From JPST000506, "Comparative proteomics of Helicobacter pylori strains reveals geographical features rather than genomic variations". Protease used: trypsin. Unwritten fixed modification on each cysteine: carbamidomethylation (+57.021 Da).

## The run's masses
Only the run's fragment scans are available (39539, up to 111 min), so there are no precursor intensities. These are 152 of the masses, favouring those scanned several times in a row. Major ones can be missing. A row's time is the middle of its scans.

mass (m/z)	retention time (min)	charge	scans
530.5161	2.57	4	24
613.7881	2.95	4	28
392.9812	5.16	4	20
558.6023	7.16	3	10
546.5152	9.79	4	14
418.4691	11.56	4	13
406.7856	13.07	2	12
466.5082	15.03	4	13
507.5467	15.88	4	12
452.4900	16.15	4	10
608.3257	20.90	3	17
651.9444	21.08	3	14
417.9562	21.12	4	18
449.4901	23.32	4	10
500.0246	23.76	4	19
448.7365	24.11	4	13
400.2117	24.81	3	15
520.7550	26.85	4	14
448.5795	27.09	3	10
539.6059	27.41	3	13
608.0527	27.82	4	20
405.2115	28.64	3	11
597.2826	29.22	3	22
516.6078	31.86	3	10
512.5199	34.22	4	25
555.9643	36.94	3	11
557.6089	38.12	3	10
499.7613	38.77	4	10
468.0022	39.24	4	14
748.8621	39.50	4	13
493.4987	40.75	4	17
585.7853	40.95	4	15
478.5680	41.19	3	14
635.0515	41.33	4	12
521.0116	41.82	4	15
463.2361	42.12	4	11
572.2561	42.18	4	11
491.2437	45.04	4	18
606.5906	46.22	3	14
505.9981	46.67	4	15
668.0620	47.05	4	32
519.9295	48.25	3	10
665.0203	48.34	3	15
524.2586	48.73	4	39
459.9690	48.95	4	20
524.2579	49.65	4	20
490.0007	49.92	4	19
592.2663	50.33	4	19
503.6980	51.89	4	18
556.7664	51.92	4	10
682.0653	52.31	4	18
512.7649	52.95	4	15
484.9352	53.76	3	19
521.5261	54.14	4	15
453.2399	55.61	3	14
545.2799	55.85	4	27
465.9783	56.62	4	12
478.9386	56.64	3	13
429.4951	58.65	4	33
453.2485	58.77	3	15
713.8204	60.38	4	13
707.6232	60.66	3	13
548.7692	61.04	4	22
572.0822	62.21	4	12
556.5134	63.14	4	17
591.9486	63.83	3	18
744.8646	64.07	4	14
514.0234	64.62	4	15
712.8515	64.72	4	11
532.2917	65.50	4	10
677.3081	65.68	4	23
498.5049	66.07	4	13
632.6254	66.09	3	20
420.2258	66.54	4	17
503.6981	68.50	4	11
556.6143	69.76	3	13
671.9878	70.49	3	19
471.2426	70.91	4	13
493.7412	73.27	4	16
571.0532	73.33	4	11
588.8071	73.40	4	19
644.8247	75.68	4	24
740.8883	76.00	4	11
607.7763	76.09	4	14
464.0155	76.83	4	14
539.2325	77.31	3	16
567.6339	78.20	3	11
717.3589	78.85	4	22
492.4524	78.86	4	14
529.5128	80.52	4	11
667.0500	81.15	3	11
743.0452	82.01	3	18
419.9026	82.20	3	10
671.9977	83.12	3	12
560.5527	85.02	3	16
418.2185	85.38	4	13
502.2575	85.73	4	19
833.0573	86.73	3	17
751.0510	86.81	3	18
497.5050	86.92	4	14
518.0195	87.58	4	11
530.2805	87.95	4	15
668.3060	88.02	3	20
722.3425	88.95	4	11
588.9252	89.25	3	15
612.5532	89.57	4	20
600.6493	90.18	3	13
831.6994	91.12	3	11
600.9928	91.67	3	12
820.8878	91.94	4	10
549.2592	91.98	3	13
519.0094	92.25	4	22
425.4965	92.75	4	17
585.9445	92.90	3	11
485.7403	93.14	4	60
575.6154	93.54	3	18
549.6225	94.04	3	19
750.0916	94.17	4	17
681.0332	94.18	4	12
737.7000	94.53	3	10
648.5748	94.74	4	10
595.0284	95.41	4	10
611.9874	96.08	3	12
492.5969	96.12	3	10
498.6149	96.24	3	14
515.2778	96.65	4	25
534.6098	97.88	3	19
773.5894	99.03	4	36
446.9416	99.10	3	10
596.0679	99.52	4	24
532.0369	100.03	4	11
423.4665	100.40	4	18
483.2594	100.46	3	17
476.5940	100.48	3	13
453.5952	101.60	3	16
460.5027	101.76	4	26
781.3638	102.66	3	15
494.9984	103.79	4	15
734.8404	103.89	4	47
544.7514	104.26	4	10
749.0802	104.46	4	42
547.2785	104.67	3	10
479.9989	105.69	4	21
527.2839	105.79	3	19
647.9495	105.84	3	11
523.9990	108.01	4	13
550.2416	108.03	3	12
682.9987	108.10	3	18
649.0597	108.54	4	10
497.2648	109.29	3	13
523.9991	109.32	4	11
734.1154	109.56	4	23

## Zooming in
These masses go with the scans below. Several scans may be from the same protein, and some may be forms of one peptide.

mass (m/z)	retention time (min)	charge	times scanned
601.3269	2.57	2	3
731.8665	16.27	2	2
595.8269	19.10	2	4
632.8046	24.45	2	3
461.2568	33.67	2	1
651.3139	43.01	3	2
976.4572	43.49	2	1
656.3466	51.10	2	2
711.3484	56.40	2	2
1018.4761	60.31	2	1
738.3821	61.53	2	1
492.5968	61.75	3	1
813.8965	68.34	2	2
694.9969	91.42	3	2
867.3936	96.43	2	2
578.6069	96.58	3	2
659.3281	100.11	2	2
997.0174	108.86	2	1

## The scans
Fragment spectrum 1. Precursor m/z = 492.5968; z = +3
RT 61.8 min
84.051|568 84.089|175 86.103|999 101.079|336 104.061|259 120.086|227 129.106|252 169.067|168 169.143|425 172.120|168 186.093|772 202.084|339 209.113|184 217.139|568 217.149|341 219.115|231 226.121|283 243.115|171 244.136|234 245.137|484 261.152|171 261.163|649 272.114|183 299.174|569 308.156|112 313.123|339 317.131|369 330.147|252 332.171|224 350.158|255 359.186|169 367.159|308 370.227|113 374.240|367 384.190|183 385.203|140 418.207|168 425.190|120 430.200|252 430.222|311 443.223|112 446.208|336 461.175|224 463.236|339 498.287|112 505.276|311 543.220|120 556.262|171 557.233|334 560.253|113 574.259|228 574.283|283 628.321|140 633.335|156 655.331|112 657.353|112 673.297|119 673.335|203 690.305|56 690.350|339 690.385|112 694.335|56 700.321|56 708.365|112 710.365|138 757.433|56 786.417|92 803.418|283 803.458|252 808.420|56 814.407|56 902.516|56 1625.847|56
Marked peaks: y2 261.152; y3 374.240; y4 505.276; y5 633.335; y6 690.350; y7 803.458; y8 902.516; b2 245.137; b3 332.171; b4 446.208; b5 574.259; b6 673.335; b7 786.417; y2-NH3 244.136; b5-H2O 556.262; b5-NH3 557.233; b6-H2O 655.331; a2 217.139; a4 418.207; int. LGQ 299.174; int. GQM 317.131; int. SNQ 330.147; int. MSNQ 461.175
Call: IMSNQVLGQMINK
Conf.: 99%

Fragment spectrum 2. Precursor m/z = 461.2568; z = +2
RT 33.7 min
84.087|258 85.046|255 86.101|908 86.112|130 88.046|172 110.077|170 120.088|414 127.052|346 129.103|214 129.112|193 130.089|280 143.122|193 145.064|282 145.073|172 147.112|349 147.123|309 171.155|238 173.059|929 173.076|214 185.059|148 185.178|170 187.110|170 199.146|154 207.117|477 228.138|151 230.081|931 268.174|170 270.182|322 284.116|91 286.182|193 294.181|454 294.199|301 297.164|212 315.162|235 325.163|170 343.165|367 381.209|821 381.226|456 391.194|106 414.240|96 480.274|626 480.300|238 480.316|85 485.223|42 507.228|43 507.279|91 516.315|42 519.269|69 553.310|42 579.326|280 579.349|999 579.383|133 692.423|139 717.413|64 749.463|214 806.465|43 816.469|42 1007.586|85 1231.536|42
Marked peaks: y1 147.112; y2 294.181; y3 381.209; y4 480.274; y5 579.349; y6 692.423; y7 749.463; y8 806.465; b2 173.059; b3 230.081; b4 343.165; y1-H2O 129.103; y1-NH3 130.089; b4-H2O 325.163; a2 145.064; a4 315.162; int. VS 187.110; int. VV 199.146; int. GGL 228.138; int. GLV 270.182
Call: DGGLVVSFK
Conf.: 99%

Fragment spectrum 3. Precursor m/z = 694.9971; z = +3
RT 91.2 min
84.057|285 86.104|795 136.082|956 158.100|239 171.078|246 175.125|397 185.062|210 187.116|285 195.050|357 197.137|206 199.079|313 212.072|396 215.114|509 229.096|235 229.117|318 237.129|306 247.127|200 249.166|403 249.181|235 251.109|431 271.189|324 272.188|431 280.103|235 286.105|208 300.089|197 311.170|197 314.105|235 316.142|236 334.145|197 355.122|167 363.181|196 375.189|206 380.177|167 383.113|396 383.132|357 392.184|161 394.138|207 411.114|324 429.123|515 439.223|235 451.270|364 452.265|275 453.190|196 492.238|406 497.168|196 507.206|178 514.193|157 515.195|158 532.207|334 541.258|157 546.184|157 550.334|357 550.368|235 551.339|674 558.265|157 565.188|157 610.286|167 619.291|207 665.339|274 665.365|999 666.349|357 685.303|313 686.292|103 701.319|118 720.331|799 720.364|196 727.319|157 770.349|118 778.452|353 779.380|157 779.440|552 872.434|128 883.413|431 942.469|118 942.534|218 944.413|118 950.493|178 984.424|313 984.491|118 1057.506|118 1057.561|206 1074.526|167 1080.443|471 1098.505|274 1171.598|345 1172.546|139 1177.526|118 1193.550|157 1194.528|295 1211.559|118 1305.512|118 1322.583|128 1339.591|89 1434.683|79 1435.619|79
Marked peaks: y1 175.125; y3 363.181; y5 619.291; y6 720.331; y7 883.413; y8 984.424; y9 1098.505; y10 1211.559; y11 1339.591; b2 229.096; b5 532.207; b8 872.434; y2-NH3 215.114; y9-NH3^2 541.258; y10-H2O 1193.550; y10-NH3 1194.528; y11-NH3 1322.583; y12-H2O 1434.683; b2-NH3 212.072; b5-H2O 514.193; b7-NH3 727.319; int. LNTY 492.238
Call: NNSTDVLQLNTYTQQMGR
Conf.: 99%
Apparently also in the isolation window: ESDDYIDVYIR, charge 2, m/z 694.32; its peaks: y3 451.270; y4 550.334; y5 665.365; y6 778.452

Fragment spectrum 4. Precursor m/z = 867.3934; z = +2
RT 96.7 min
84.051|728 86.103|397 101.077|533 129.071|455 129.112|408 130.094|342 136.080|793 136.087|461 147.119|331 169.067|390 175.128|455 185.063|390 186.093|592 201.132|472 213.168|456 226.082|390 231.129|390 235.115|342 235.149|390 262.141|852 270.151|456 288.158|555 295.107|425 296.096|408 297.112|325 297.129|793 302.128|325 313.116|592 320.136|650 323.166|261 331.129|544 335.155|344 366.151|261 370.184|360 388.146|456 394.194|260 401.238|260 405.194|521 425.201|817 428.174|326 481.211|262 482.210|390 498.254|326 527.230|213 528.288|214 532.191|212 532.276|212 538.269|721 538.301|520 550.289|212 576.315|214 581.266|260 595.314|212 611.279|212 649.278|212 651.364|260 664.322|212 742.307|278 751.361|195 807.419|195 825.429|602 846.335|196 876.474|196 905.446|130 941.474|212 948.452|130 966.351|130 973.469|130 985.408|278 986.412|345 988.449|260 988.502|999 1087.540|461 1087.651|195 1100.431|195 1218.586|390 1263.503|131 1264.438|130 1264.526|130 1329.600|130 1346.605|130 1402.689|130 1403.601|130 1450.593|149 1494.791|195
Marked peaks: y1 147.119; y2 262.141; y3 425.201; y4 538.301; y5 651.364; y7 825.429; y8 988.502; y9 1087.540; y10 1218.586; b3 331.129; b4 388.146; y7-H2O 807.419; y11-NH3 1329.600; b3-H2O 313.116; int. SSI 288.158; int. SSIL 401.238; int. MVYS 481.211
Call: DSQGQMVYSSILYDK
Conf.: 99%

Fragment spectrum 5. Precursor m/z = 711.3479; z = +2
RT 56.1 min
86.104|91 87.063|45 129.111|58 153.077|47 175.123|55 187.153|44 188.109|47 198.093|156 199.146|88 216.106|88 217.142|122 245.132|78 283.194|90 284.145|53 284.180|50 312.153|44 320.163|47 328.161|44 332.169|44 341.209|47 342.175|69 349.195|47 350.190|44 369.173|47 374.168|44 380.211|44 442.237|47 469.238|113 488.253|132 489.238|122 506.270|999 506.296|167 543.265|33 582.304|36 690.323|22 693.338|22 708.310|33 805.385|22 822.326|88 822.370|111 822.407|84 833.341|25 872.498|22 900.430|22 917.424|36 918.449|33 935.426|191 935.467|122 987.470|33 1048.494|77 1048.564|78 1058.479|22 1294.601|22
Marked peaks: y1 175.123; y4 506.270; y6 708.310; y7 822.370; y8 935.467; y9 1048.564; b4 374.168; y4-H2O 488.253; y4-NH3 489.238; y6-H2O 690.323; y8-H2O 917.424; y8-NH3 918.449; b5-H2O 469.238; b6-H2O 582.304; a3 245.132; immonium R 129.111
Call: GTNTLINSDPFSR
Conf.: 99%

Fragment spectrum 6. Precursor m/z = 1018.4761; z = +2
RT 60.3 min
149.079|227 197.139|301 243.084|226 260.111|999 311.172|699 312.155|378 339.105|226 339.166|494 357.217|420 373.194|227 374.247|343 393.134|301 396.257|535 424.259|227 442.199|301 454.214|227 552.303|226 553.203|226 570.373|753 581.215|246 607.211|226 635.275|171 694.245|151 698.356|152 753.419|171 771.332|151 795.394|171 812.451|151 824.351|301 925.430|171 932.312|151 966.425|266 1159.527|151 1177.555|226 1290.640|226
Marked peaks: y3 374.247; y5 570.373; y7 812.451; y10 1177.555; y11 1290.640; b2 260.111; b3 373.194; y3-NH3 357.217; b2-NH3 243.084; int. PVN 311.172; int. PVNI 424.259
Call: MQLNGDSLSYDNQPVNIK
Conf.: 90%

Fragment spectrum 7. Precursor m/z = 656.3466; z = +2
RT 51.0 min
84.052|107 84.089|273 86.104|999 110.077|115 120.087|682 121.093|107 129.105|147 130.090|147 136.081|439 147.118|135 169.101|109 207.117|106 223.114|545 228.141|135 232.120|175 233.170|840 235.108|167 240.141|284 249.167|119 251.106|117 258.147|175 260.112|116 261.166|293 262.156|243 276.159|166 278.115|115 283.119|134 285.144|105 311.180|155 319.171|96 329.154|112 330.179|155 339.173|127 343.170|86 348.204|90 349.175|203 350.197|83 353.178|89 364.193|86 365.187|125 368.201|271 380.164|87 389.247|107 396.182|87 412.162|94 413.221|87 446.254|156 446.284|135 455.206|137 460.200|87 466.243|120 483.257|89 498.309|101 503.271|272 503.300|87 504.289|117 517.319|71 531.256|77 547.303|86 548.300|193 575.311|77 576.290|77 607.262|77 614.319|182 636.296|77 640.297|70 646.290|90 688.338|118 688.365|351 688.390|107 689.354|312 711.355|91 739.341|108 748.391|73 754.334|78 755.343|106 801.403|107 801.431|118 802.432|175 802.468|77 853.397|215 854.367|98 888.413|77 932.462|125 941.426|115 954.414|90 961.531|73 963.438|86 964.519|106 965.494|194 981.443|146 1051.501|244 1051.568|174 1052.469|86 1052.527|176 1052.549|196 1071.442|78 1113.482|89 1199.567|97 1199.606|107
Marked peaks: y1 147.118; y2 276.159; y3 389.247; y4 446.254; y5 503.271; y7 688.365; y8 801.431; y9 964.519; y10 1051.568; b2 261.166; b3 348.204; y1-H2O 129.105; y1-NH3 130.090; y2-H2O 258.147; y6-NH3 614.319; b3-H2O 330.179; a2 233.170; int. GGI 228.141; int. SYL 364.193
Call: IFSYLGQGGIEK
Conf.: 99%

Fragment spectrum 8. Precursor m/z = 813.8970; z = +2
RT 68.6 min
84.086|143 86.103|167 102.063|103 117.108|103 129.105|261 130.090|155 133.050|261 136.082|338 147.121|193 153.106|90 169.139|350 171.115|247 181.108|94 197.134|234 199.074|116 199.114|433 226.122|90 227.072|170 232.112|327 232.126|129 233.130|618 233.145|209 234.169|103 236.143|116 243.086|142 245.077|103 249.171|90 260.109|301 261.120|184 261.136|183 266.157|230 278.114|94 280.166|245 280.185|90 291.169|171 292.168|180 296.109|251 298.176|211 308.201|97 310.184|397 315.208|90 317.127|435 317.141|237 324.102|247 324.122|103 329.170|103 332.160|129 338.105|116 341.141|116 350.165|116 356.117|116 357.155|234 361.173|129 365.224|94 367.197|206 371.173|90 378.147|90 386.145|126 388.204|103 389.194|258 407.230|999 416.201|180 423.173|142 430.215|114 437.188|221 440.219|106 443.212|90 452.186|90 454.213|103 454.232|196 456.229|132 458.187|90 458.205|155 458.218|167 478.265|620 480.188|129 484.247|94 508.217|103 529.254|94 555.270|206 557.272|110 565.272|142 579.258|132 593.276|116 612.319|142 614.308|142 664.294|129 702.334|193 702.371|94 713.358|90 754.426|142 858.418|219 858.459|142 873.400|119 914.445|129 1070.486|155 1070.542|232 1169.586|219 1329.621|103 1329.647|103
Marked peaks: y2 310.184; y3 407.230; y4 478.265; y6 754.426; y7 914.445; y9 1070.542; y10 1169.586; y11 1329.621; b2 199.114; b3 298.176; b4 458.205; b5 557.272; b6 614.308; b7 713.358; b8 873.400; y1-H2O 129.105; y1-NH3 130.090; y2-H2O 292.168; b3-H2O 280.166; a2 171.115; a4 430.215; int. CVG 317.127; int. APY 332.160; int. PVC 357.155; int. VCVG 416.201; int. VCY 423.173; int. CYI 437.188; int. PVCV 456.229; int. GVCY 480.188; int. CYIA 508.217; int. PVCVGV 612.319
Call: TPVCVGVCYIAPYK
Conf.: 99%

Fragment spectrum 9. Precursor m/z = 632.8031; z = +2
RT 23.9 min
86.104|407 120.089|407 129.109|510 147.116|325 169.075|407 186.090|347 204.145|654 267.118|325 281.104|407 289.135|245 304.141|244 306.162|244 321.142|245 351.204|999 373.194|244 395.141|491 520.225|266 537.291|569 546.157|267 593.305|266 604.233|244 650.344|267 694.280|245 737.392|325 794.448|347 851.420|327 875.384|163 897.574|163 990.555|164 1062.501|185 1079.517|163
Marked peaks: y1 147.116; y3 351.204; y4 537.291; y5 650.344; y6 737.392; y7 794.448; y8 851.420; y10 1079.517; b2 186.090; y10-NH3 1062.501
Call: ANNNGGSIWFGK
Conf.: 99%

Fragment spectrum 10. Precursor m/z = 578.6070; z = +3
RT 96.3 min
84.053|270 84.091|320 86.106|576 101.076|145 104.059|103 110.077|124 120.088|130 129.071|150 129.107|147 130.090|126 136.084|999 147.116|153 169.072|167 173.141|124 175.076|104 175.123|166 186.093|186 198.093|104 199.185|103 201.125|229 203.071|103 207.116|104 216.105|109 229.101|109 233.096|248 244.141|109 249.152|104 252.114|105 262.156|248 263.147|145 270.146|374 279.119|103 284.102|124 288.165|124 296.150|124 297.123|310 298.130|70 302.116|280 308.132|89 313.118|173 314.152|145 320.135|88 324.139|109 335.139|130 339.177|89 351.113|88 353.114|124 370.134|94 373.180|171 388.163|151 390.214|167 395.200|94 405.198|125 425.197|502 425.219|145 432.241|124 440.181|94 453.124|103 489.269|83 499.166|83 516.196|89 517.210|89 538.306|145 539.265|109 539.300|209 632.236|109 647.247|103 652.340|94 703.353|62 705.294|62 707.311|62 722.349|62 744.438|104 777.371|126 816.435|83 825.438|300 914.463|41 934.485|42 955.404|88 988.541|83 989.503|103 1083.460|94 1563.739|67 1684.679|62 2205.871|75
The same neutral mass as scan 4, in a different charge state and at about the same time. Shared peaks include that scan's y1, y3, y4 and y7.
Marked peaks: y1 147.116; y3 425.197; y4 538.306; y7 825.438; y8 988.541; b2 203.071; b4 388.163; b5 516.196; b6 647.247; b10 1083.460; y1-NH3 130.090; y2-H2O 244.141; b3-H2O 313.118; b4-H2O 370.134; b5-NH3 499.166; a2 175.076
Call: DSQGQMVYSSILYDK
Conf.: 99%

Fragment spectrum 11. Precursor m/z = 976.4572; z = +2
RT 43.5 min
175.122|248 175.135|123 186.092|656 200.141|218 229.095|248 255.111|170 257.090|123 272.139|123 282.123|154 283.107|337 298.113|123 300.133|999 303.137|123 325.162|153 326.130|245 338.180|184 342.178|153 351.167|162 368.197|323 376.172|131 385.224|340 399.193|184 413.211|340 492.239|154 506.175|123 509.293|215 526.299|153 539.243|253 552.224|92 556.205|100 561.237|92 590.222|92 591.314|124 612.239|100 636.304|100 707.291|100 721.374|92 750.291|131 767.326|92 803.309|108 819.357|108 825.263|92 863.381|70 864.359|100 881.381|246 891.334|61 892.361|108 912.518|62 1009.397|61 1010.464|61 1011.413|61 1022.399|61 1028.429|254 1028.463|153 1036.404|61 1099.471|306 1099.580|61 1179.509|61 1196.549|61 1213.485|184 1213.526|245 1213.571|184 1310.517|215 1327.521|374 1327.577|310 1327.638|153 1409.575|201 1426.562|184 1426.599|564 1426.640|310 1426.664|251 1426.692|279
Marked peaks: y1 175.122; y2 338.180; y4 539.243; y6 767.326; y7 881.381; y8 1028.463; y9 1099.471; y10 1213.526; y11 1327.577; y12 1426.640; b2 186.092; b3 300.133; b4 413.211; b5 526.299; y6-NH3 750.291; y7-H2O 863.381; y7-NH3 864.359; y8-H2O 1010.464; y8-NH3 1011.413; y10-NH3 1196.549; y11-NH3 1310.517; y12-NH3 1409.575; b3-H2O 282.123; b3-NH3 283.107; b7-H2O 721.374; a3 272.139; int. NN 229.095; int. NNL 342.178; int. VNNA 399.193
Call: ANNLIVNNAFNNNSNYR
Conf.: 99%

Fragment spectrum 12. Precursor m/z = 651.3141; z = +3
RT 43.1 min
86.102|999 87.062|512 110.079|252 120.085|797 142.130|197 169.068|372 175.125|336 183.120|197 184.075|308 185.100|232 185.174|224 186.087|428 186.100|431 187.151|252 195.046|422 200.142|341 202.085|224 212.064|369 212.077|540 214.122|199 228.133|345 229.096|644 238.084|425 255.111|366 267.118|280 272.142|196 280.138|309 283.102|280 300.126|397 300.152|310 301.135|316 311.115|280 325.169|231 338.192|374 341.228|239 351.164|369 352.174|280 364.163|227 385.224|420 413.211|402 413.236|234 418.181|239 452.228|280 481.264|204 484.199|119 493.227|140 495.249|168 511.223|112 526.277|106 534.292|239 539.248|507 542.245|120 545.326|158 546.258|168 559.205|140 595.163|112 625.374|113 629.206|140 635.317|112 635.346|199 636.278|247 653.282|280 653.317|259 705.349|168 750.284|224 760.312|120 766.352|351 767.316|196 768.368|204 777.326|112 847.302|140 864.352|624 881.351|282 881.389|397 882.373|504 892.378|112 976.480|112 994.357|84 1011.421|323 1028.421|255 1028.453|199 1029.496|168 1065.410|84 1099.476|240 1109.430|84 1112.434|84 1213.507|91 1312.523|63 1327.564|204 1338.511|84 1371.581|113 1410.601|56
The same neutral mass as scan 11, at another charge and at about the same time. Recurring here: scan 11's y1, y4, y6, y7, y8, y9, y10 and y11.
Marked peaks: y1 175.125; y2 338.192; y3 452.228; y4 539.248; y5 653.317; y6 767.316; y7 881.389; y8 1028.453; y9 1099.476; y10 1213.507; y11 1327.564; b2 186.087; b3 300.126; b4 413.211; b6 625.374; y5-NH3 636.278; y7-NH3 864.352; y8-NH3 1011.421; b3-NH3 283.102; a3 272.142; a4 385.224; parent^2 976.480
Call: ANNLIVNNAFNNNSNYR
Conf.: 99%

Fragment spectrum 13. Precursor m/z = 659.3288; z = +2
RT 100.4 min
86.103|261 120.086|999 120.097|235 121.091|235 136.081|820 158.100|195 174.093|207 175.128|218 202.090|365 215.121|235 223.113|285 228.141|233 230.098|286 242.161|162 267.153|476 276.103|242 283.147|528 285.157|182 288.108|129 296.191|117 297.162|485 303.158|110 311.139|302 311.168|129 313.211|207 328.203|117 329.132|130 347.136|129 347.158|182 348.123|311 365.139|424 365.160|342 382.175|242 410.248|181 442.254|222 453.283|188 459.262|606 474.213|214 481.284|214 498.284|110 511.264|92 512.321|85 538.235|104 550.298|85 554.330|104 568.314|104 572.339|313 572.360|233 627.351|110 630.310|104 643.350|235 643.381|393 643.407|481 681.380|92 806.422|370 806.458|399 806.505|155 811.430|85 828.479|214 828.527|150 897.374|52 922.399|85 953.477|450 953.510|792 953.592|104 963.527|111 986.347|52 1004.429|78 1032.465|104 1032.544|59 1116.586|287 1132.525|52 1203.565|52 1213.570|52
Marked peaks: y5 459.262; y6 572.360; y7 643.381; y8 806.458; y9 953.510; y10 1116.586; b2 202.090; b3 365.139; y2-NH3 215.121; y3-NH3 328.203; y5-NH3 442.254; y10-NH3^2 550.298; b3-H2O 347.136; b3-NH3 348.123; a2 174.093; int. GGIG 285.157; int. FYA 382.175
Call: NSYFYAIGGIGR
Conf.: 99%

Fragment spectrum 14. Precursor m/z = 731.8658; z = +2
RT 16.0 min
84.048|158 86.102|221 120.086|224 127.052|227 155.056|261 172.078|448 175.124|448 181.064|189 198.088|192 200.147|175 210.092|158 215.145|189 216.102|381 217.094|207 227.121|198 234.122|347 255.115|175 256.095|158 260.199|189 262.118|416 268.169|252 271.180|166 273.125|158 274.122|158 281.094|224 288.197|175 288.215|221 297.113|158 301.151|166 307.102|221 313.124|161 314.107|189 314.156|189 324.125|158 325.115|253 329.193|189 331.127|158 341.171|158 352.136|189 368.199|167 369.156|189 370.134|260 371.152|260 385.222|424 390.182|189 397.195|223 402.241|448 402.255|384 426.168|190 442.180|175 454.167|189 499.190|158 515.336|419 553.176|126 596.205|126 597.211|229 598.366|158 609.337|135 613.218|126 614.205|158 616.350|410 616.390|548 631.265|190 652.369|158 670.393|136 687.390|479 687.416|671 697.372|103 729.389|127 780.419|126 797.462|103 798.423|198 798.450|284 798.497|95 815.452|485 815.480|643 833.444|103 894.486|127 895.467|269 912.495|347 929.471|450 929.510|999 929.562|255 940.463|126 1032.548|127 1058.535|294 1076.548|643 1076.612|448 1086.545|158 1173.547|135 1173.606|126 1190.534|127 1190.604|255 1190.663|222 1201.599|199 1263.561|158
Marked peaks: y1 175.124; y2 288.197; y3 402.241; y4 515.336; y5 616.390; y6 687.416; y7 815.480; y8 929.510; y9 1076.612; y10 1190.604; b2 172.078; b3 273.125; y2-NH3 271.180; y3-NH3 385.222; y5-H2O 598.366; y6-NH3 670.393; y7-H2O 797.462; y7-NH3 798.450; y8-NH3 912.495; y9-H2O 1058.535; y10-NH3 1173.606; b3-H2O 255.115; b3-NH3 256.095; b4-H2O 369.156; b4-NH3 370.134; b6-NH3 631.265; int. QAT 301.151; int. FNQ 390.182
Call: GNTNFNQATLNLR
Conf.: 50%
Next best: GNTNFNQATINLR [50%]
I/L variants: identical fragment masses.

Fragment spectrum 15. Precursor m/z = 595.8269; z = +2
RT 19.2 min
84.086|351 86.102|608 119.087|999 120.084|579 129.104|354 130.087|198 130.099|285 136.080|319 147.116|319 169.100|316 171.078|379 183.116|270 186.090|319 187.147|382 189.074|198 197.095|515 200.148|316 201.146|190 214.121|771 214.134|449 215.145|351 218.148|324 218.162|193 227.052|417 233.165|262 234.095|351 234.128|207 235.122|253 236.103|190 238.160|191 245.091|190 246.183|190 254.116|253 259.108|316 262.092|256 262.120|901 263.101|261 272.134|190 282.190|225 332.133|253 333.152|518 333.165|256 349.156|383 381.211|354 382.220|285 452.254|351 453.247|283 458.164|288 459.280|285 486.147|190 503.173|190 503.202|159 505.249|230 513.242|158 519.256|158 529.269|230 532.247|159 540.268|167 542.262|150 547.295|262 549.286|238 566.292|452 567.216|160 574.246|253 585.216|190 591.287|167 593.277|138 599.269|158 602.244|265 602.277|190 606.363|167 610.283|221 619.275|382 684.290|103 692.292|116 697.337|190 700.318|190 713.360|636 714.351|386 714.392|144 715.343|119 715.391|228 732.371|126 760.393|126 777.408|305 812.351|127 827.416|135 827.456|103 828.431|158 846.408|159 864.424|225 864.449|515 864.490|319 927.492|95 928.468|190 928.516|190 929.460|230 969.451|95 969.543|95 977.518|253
Marked peaks: y1 147.116; y2 246.183; y4 459.280; y5 606.363; y7 777.408; y8 864.449; y9 977.518; b2 214.121; b7 732.371; b8 846.408; y1-H2O 129.104; y1-NH3 130.087; y7-NH3 760.393; b2-NH3 197.095; b5-H2O 453.247; b7-H2O 714.351; b7-NH3 715.343; b8-H2O 828.431; b9-H2O 927.492; b9-NH3 928.468
Call: VNISGNFNVVK
Conf.: 99%
Apparently also in the isolation window: TCTLFNAYAK, charge 2, m/z 594.79; its peaks: y2 218.148; y3 381.211; y4 452.254; y5 566.292; y6 713.360

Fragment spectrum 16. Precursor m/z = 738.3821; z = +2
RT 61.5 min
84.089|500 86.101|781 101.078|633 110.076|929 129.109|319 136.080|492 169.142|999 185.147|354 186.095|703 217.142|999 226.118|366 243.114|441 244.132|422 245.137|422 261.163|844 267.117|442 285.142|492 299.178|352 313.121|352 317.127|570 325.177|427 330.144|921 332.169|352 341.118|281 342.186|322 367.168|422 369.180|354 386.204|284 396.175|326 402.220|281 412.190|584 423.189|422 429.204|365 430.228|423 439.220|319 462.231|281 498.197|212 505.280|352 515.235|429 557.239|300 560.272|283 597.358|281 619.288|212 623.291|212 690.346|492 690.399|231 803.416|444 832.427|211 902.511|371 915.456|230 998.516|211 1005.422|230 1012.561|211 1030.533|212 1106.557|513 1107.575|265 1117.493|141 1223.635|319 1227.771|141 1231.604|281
The same neutral mass as scan 1, in a different charge state and at about the same time. Recurring here: scan 1's b2, b3, y4, y6 and y8.
Marked peaks: y2 261.163; y4 505.280; y6 690.346; y7 803.416; y7^2 402.220; y8 902.511; y9 1030.533; y11 1231.604; b2 245.137; b3 332.169; y2-NH3 244.132; b5-NH3 557.239; a2 217.142; int. GQM 317.127; int. SNQV 429.204
Call: IMSNQVLGQMINK
Conf.: 99%

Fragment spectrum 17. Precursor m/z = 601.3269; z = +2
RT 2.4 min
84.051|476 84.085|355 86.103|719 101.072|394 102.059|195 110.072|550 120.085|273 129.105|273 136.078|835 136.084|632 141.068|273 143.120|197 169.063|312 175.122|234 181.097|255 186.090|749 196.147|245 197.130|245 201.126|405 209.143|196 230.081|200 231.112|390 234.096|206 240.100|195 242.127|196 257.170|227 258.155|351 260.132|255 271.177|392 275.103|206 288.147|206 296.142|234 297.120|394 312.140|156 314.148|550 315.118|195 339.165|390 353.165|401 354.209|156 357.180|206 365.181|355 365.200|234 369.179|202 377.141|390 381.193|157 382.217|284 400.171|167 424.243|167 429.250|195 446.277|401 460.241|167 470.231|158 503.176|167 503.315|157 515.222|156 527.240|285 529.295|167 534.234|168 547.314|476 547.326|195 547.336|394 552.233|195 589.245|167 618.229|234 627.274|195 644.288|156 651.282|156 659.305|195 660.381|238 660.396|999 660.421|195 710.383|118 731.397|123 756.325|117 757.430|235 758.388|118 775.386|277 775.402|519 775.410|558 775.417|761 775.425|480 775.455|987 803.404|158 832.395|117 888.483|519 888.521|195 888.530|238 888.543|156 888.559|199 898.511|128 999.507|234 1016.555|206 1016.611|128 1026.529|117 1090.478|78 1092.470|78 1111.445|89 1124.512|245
Marked peaks: y1 175.122; y4 446.277; y5 547.326; y6 660.396; y7 775.425; y8 888.521; y9 1016.555; b2 186.090; b3 314.148; y2-NH3 271.177; y4-NH3 429.250; y5-H2O 529.295; y7-H2O 757.430; y7-NH3 758.388; b2-NH3 169.063; b3-H2O 296.142; b3-NH3 297.120; int. QID 357.180; immonium Q 101.072
Call: ANQIDITGTIR
Conf.: 99%

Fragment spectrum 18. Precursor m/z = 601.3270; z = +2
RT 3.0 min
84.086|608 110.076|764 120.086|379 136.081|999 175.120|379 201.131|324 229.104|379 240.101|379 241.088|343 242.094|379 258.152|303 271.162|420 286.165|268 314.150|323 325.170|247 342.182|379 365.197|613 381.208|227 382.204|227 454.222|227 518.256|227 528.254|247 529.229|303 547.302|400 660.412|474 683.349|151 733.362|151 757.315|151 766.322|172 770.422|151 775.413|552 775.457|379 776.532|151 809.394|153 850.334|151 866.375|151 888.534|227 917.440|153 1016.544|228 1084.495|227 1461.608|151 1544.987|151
Same precursor as scan 17. Shared peaks include scan 17's b3, y1, y6, y7, y8 and y9.
Marked peaks: y1 175.120; y5 547.302; y6 660.412; y7 775.413; y8 888.534; y9 1016.544; b3 314.150
Call: ANQIDITGTIR
Conf.: 99%

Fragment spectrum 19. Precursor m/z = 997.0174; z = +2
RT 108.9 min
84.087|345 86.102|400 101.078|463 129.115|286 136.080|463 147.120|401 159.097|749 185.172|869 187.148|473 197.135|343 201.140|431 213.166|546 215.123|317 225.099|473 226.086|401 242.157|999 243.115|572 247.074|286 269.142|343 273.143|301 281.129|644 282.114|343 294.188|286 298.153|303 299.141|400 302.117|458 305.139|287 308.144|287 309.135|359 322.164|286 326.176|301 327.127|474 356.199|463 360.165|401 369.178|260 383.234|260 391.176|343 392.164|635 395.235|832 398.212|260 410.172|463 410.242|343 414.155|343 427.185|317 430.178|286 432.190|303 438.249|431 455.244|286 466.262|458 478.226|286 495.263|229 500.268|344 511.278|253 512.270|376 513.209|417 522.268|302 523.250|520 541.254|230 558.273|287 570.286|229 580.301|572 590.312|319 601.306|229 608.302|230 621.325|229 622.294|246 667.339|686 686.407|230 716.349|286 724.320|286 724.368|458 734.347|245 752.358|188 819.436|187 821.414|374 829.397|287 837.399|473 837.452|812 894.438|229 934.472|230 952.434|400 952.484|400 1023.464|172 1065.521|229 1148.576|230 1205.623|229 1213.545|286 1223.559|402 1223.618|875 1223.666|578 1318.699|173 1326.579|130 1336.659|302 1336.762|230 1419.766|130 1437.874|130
Marked peaks: y2 294.188; y3 395.235; y4 466.262; y5 580.301; y6 667.339; y7 724.368; y8 837.452; y9 952.484; y10 1065.521; y12 1223.618; y13 1336.762; b2 213.166; b4 455.244; y8-H2O 819.436; y9-H2O 934.472; y11-H2O 1148.576; y12-H2O 1205.623; y13-H2O 1318.699; y14-H2O 1419.766; b4-NH3 438.249; a2 185.172; int. LQN 356.199
Call: VLQNTTIGTLDLGSNATFK
Conf.: 99%

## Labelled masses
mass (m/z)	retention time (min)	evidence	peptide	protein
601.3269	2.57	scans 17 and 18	ANQIDITGTIR	Toxin (A0A7K1P1H8)
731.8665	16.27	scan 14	GNTNFNQATLNLR (I or L uncertain)	Toxin (A0A7K1P1H8)
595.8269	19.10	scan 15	VNISGNFNVVK	Toxin (A0A7K1P1H8)
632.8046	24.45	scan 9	ANNNGGSIWFGK	Toxin (A0A7K1P1H8)
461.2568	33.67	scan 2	DGGLVVSFK	Toxin (A0A7K1P1H8)
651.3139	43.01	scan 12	ANNLIVNNAFNNNSNYR	Toxin (A0A7K1P1H8)
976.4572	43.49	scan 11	ANNLIVNNAFNNNSNYR	Toxin (A0A7K1P1H8)
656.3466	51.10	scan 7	IFSYLGQGGIEK	Toxin (A0A7K1P1H8)
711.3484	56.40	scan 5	GTNTLINSDPFSR	Toxin (A0A7K1P1H8)
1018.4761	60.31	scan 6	MQLNGDSLSYDNQPVNIK	Toxin (A0A7K1P1H8)
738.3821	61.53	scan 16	IMSNQVLGQMINK	Toxin (A0A7K1P1H8)
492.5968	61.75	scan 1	IMSNQVLGQMINK	Toxin (A0A7K1P1H8)
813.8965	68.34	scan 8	TPVCVGVCYIAPYK	Toxin (A0A7K1P1H8)
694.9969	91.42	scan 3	NNSTDVLQLNTYTQQMGR	Toxin (A0A7K1P1H8)
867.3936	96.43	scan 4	DSQGQMVYSSILYDK	Toxin (A0A7K1P1H8)
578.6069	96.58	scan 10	DSQGQMVYSSILYDK	Toxin (A0A7K1P1H8)
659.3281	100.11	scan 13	NSYFYAIGGIGR	Toxin (A0A7K1P1H8)
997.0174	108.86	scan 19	VLQNTTIGTLDLGSNATFK	Toxin (A0A7K1P1H8)

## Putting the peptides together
- Scans 1, 2, 3, 4, 5, 6, 7, 8, 9, 10, 11, 12, 13, 14, 15, 16, 17, 18 and 19: 15 peptides of Toxin (F7218_05675, A0A7K1P1H8). These scans cover residues 992-1002, 1167-1179, 1308-1321, 1354-1365, 1639-1651, 2130-2141, 2381-2393, 2578-2624, 2727-2768, 2859-2876 and 3109-3120 of its 3195 residues.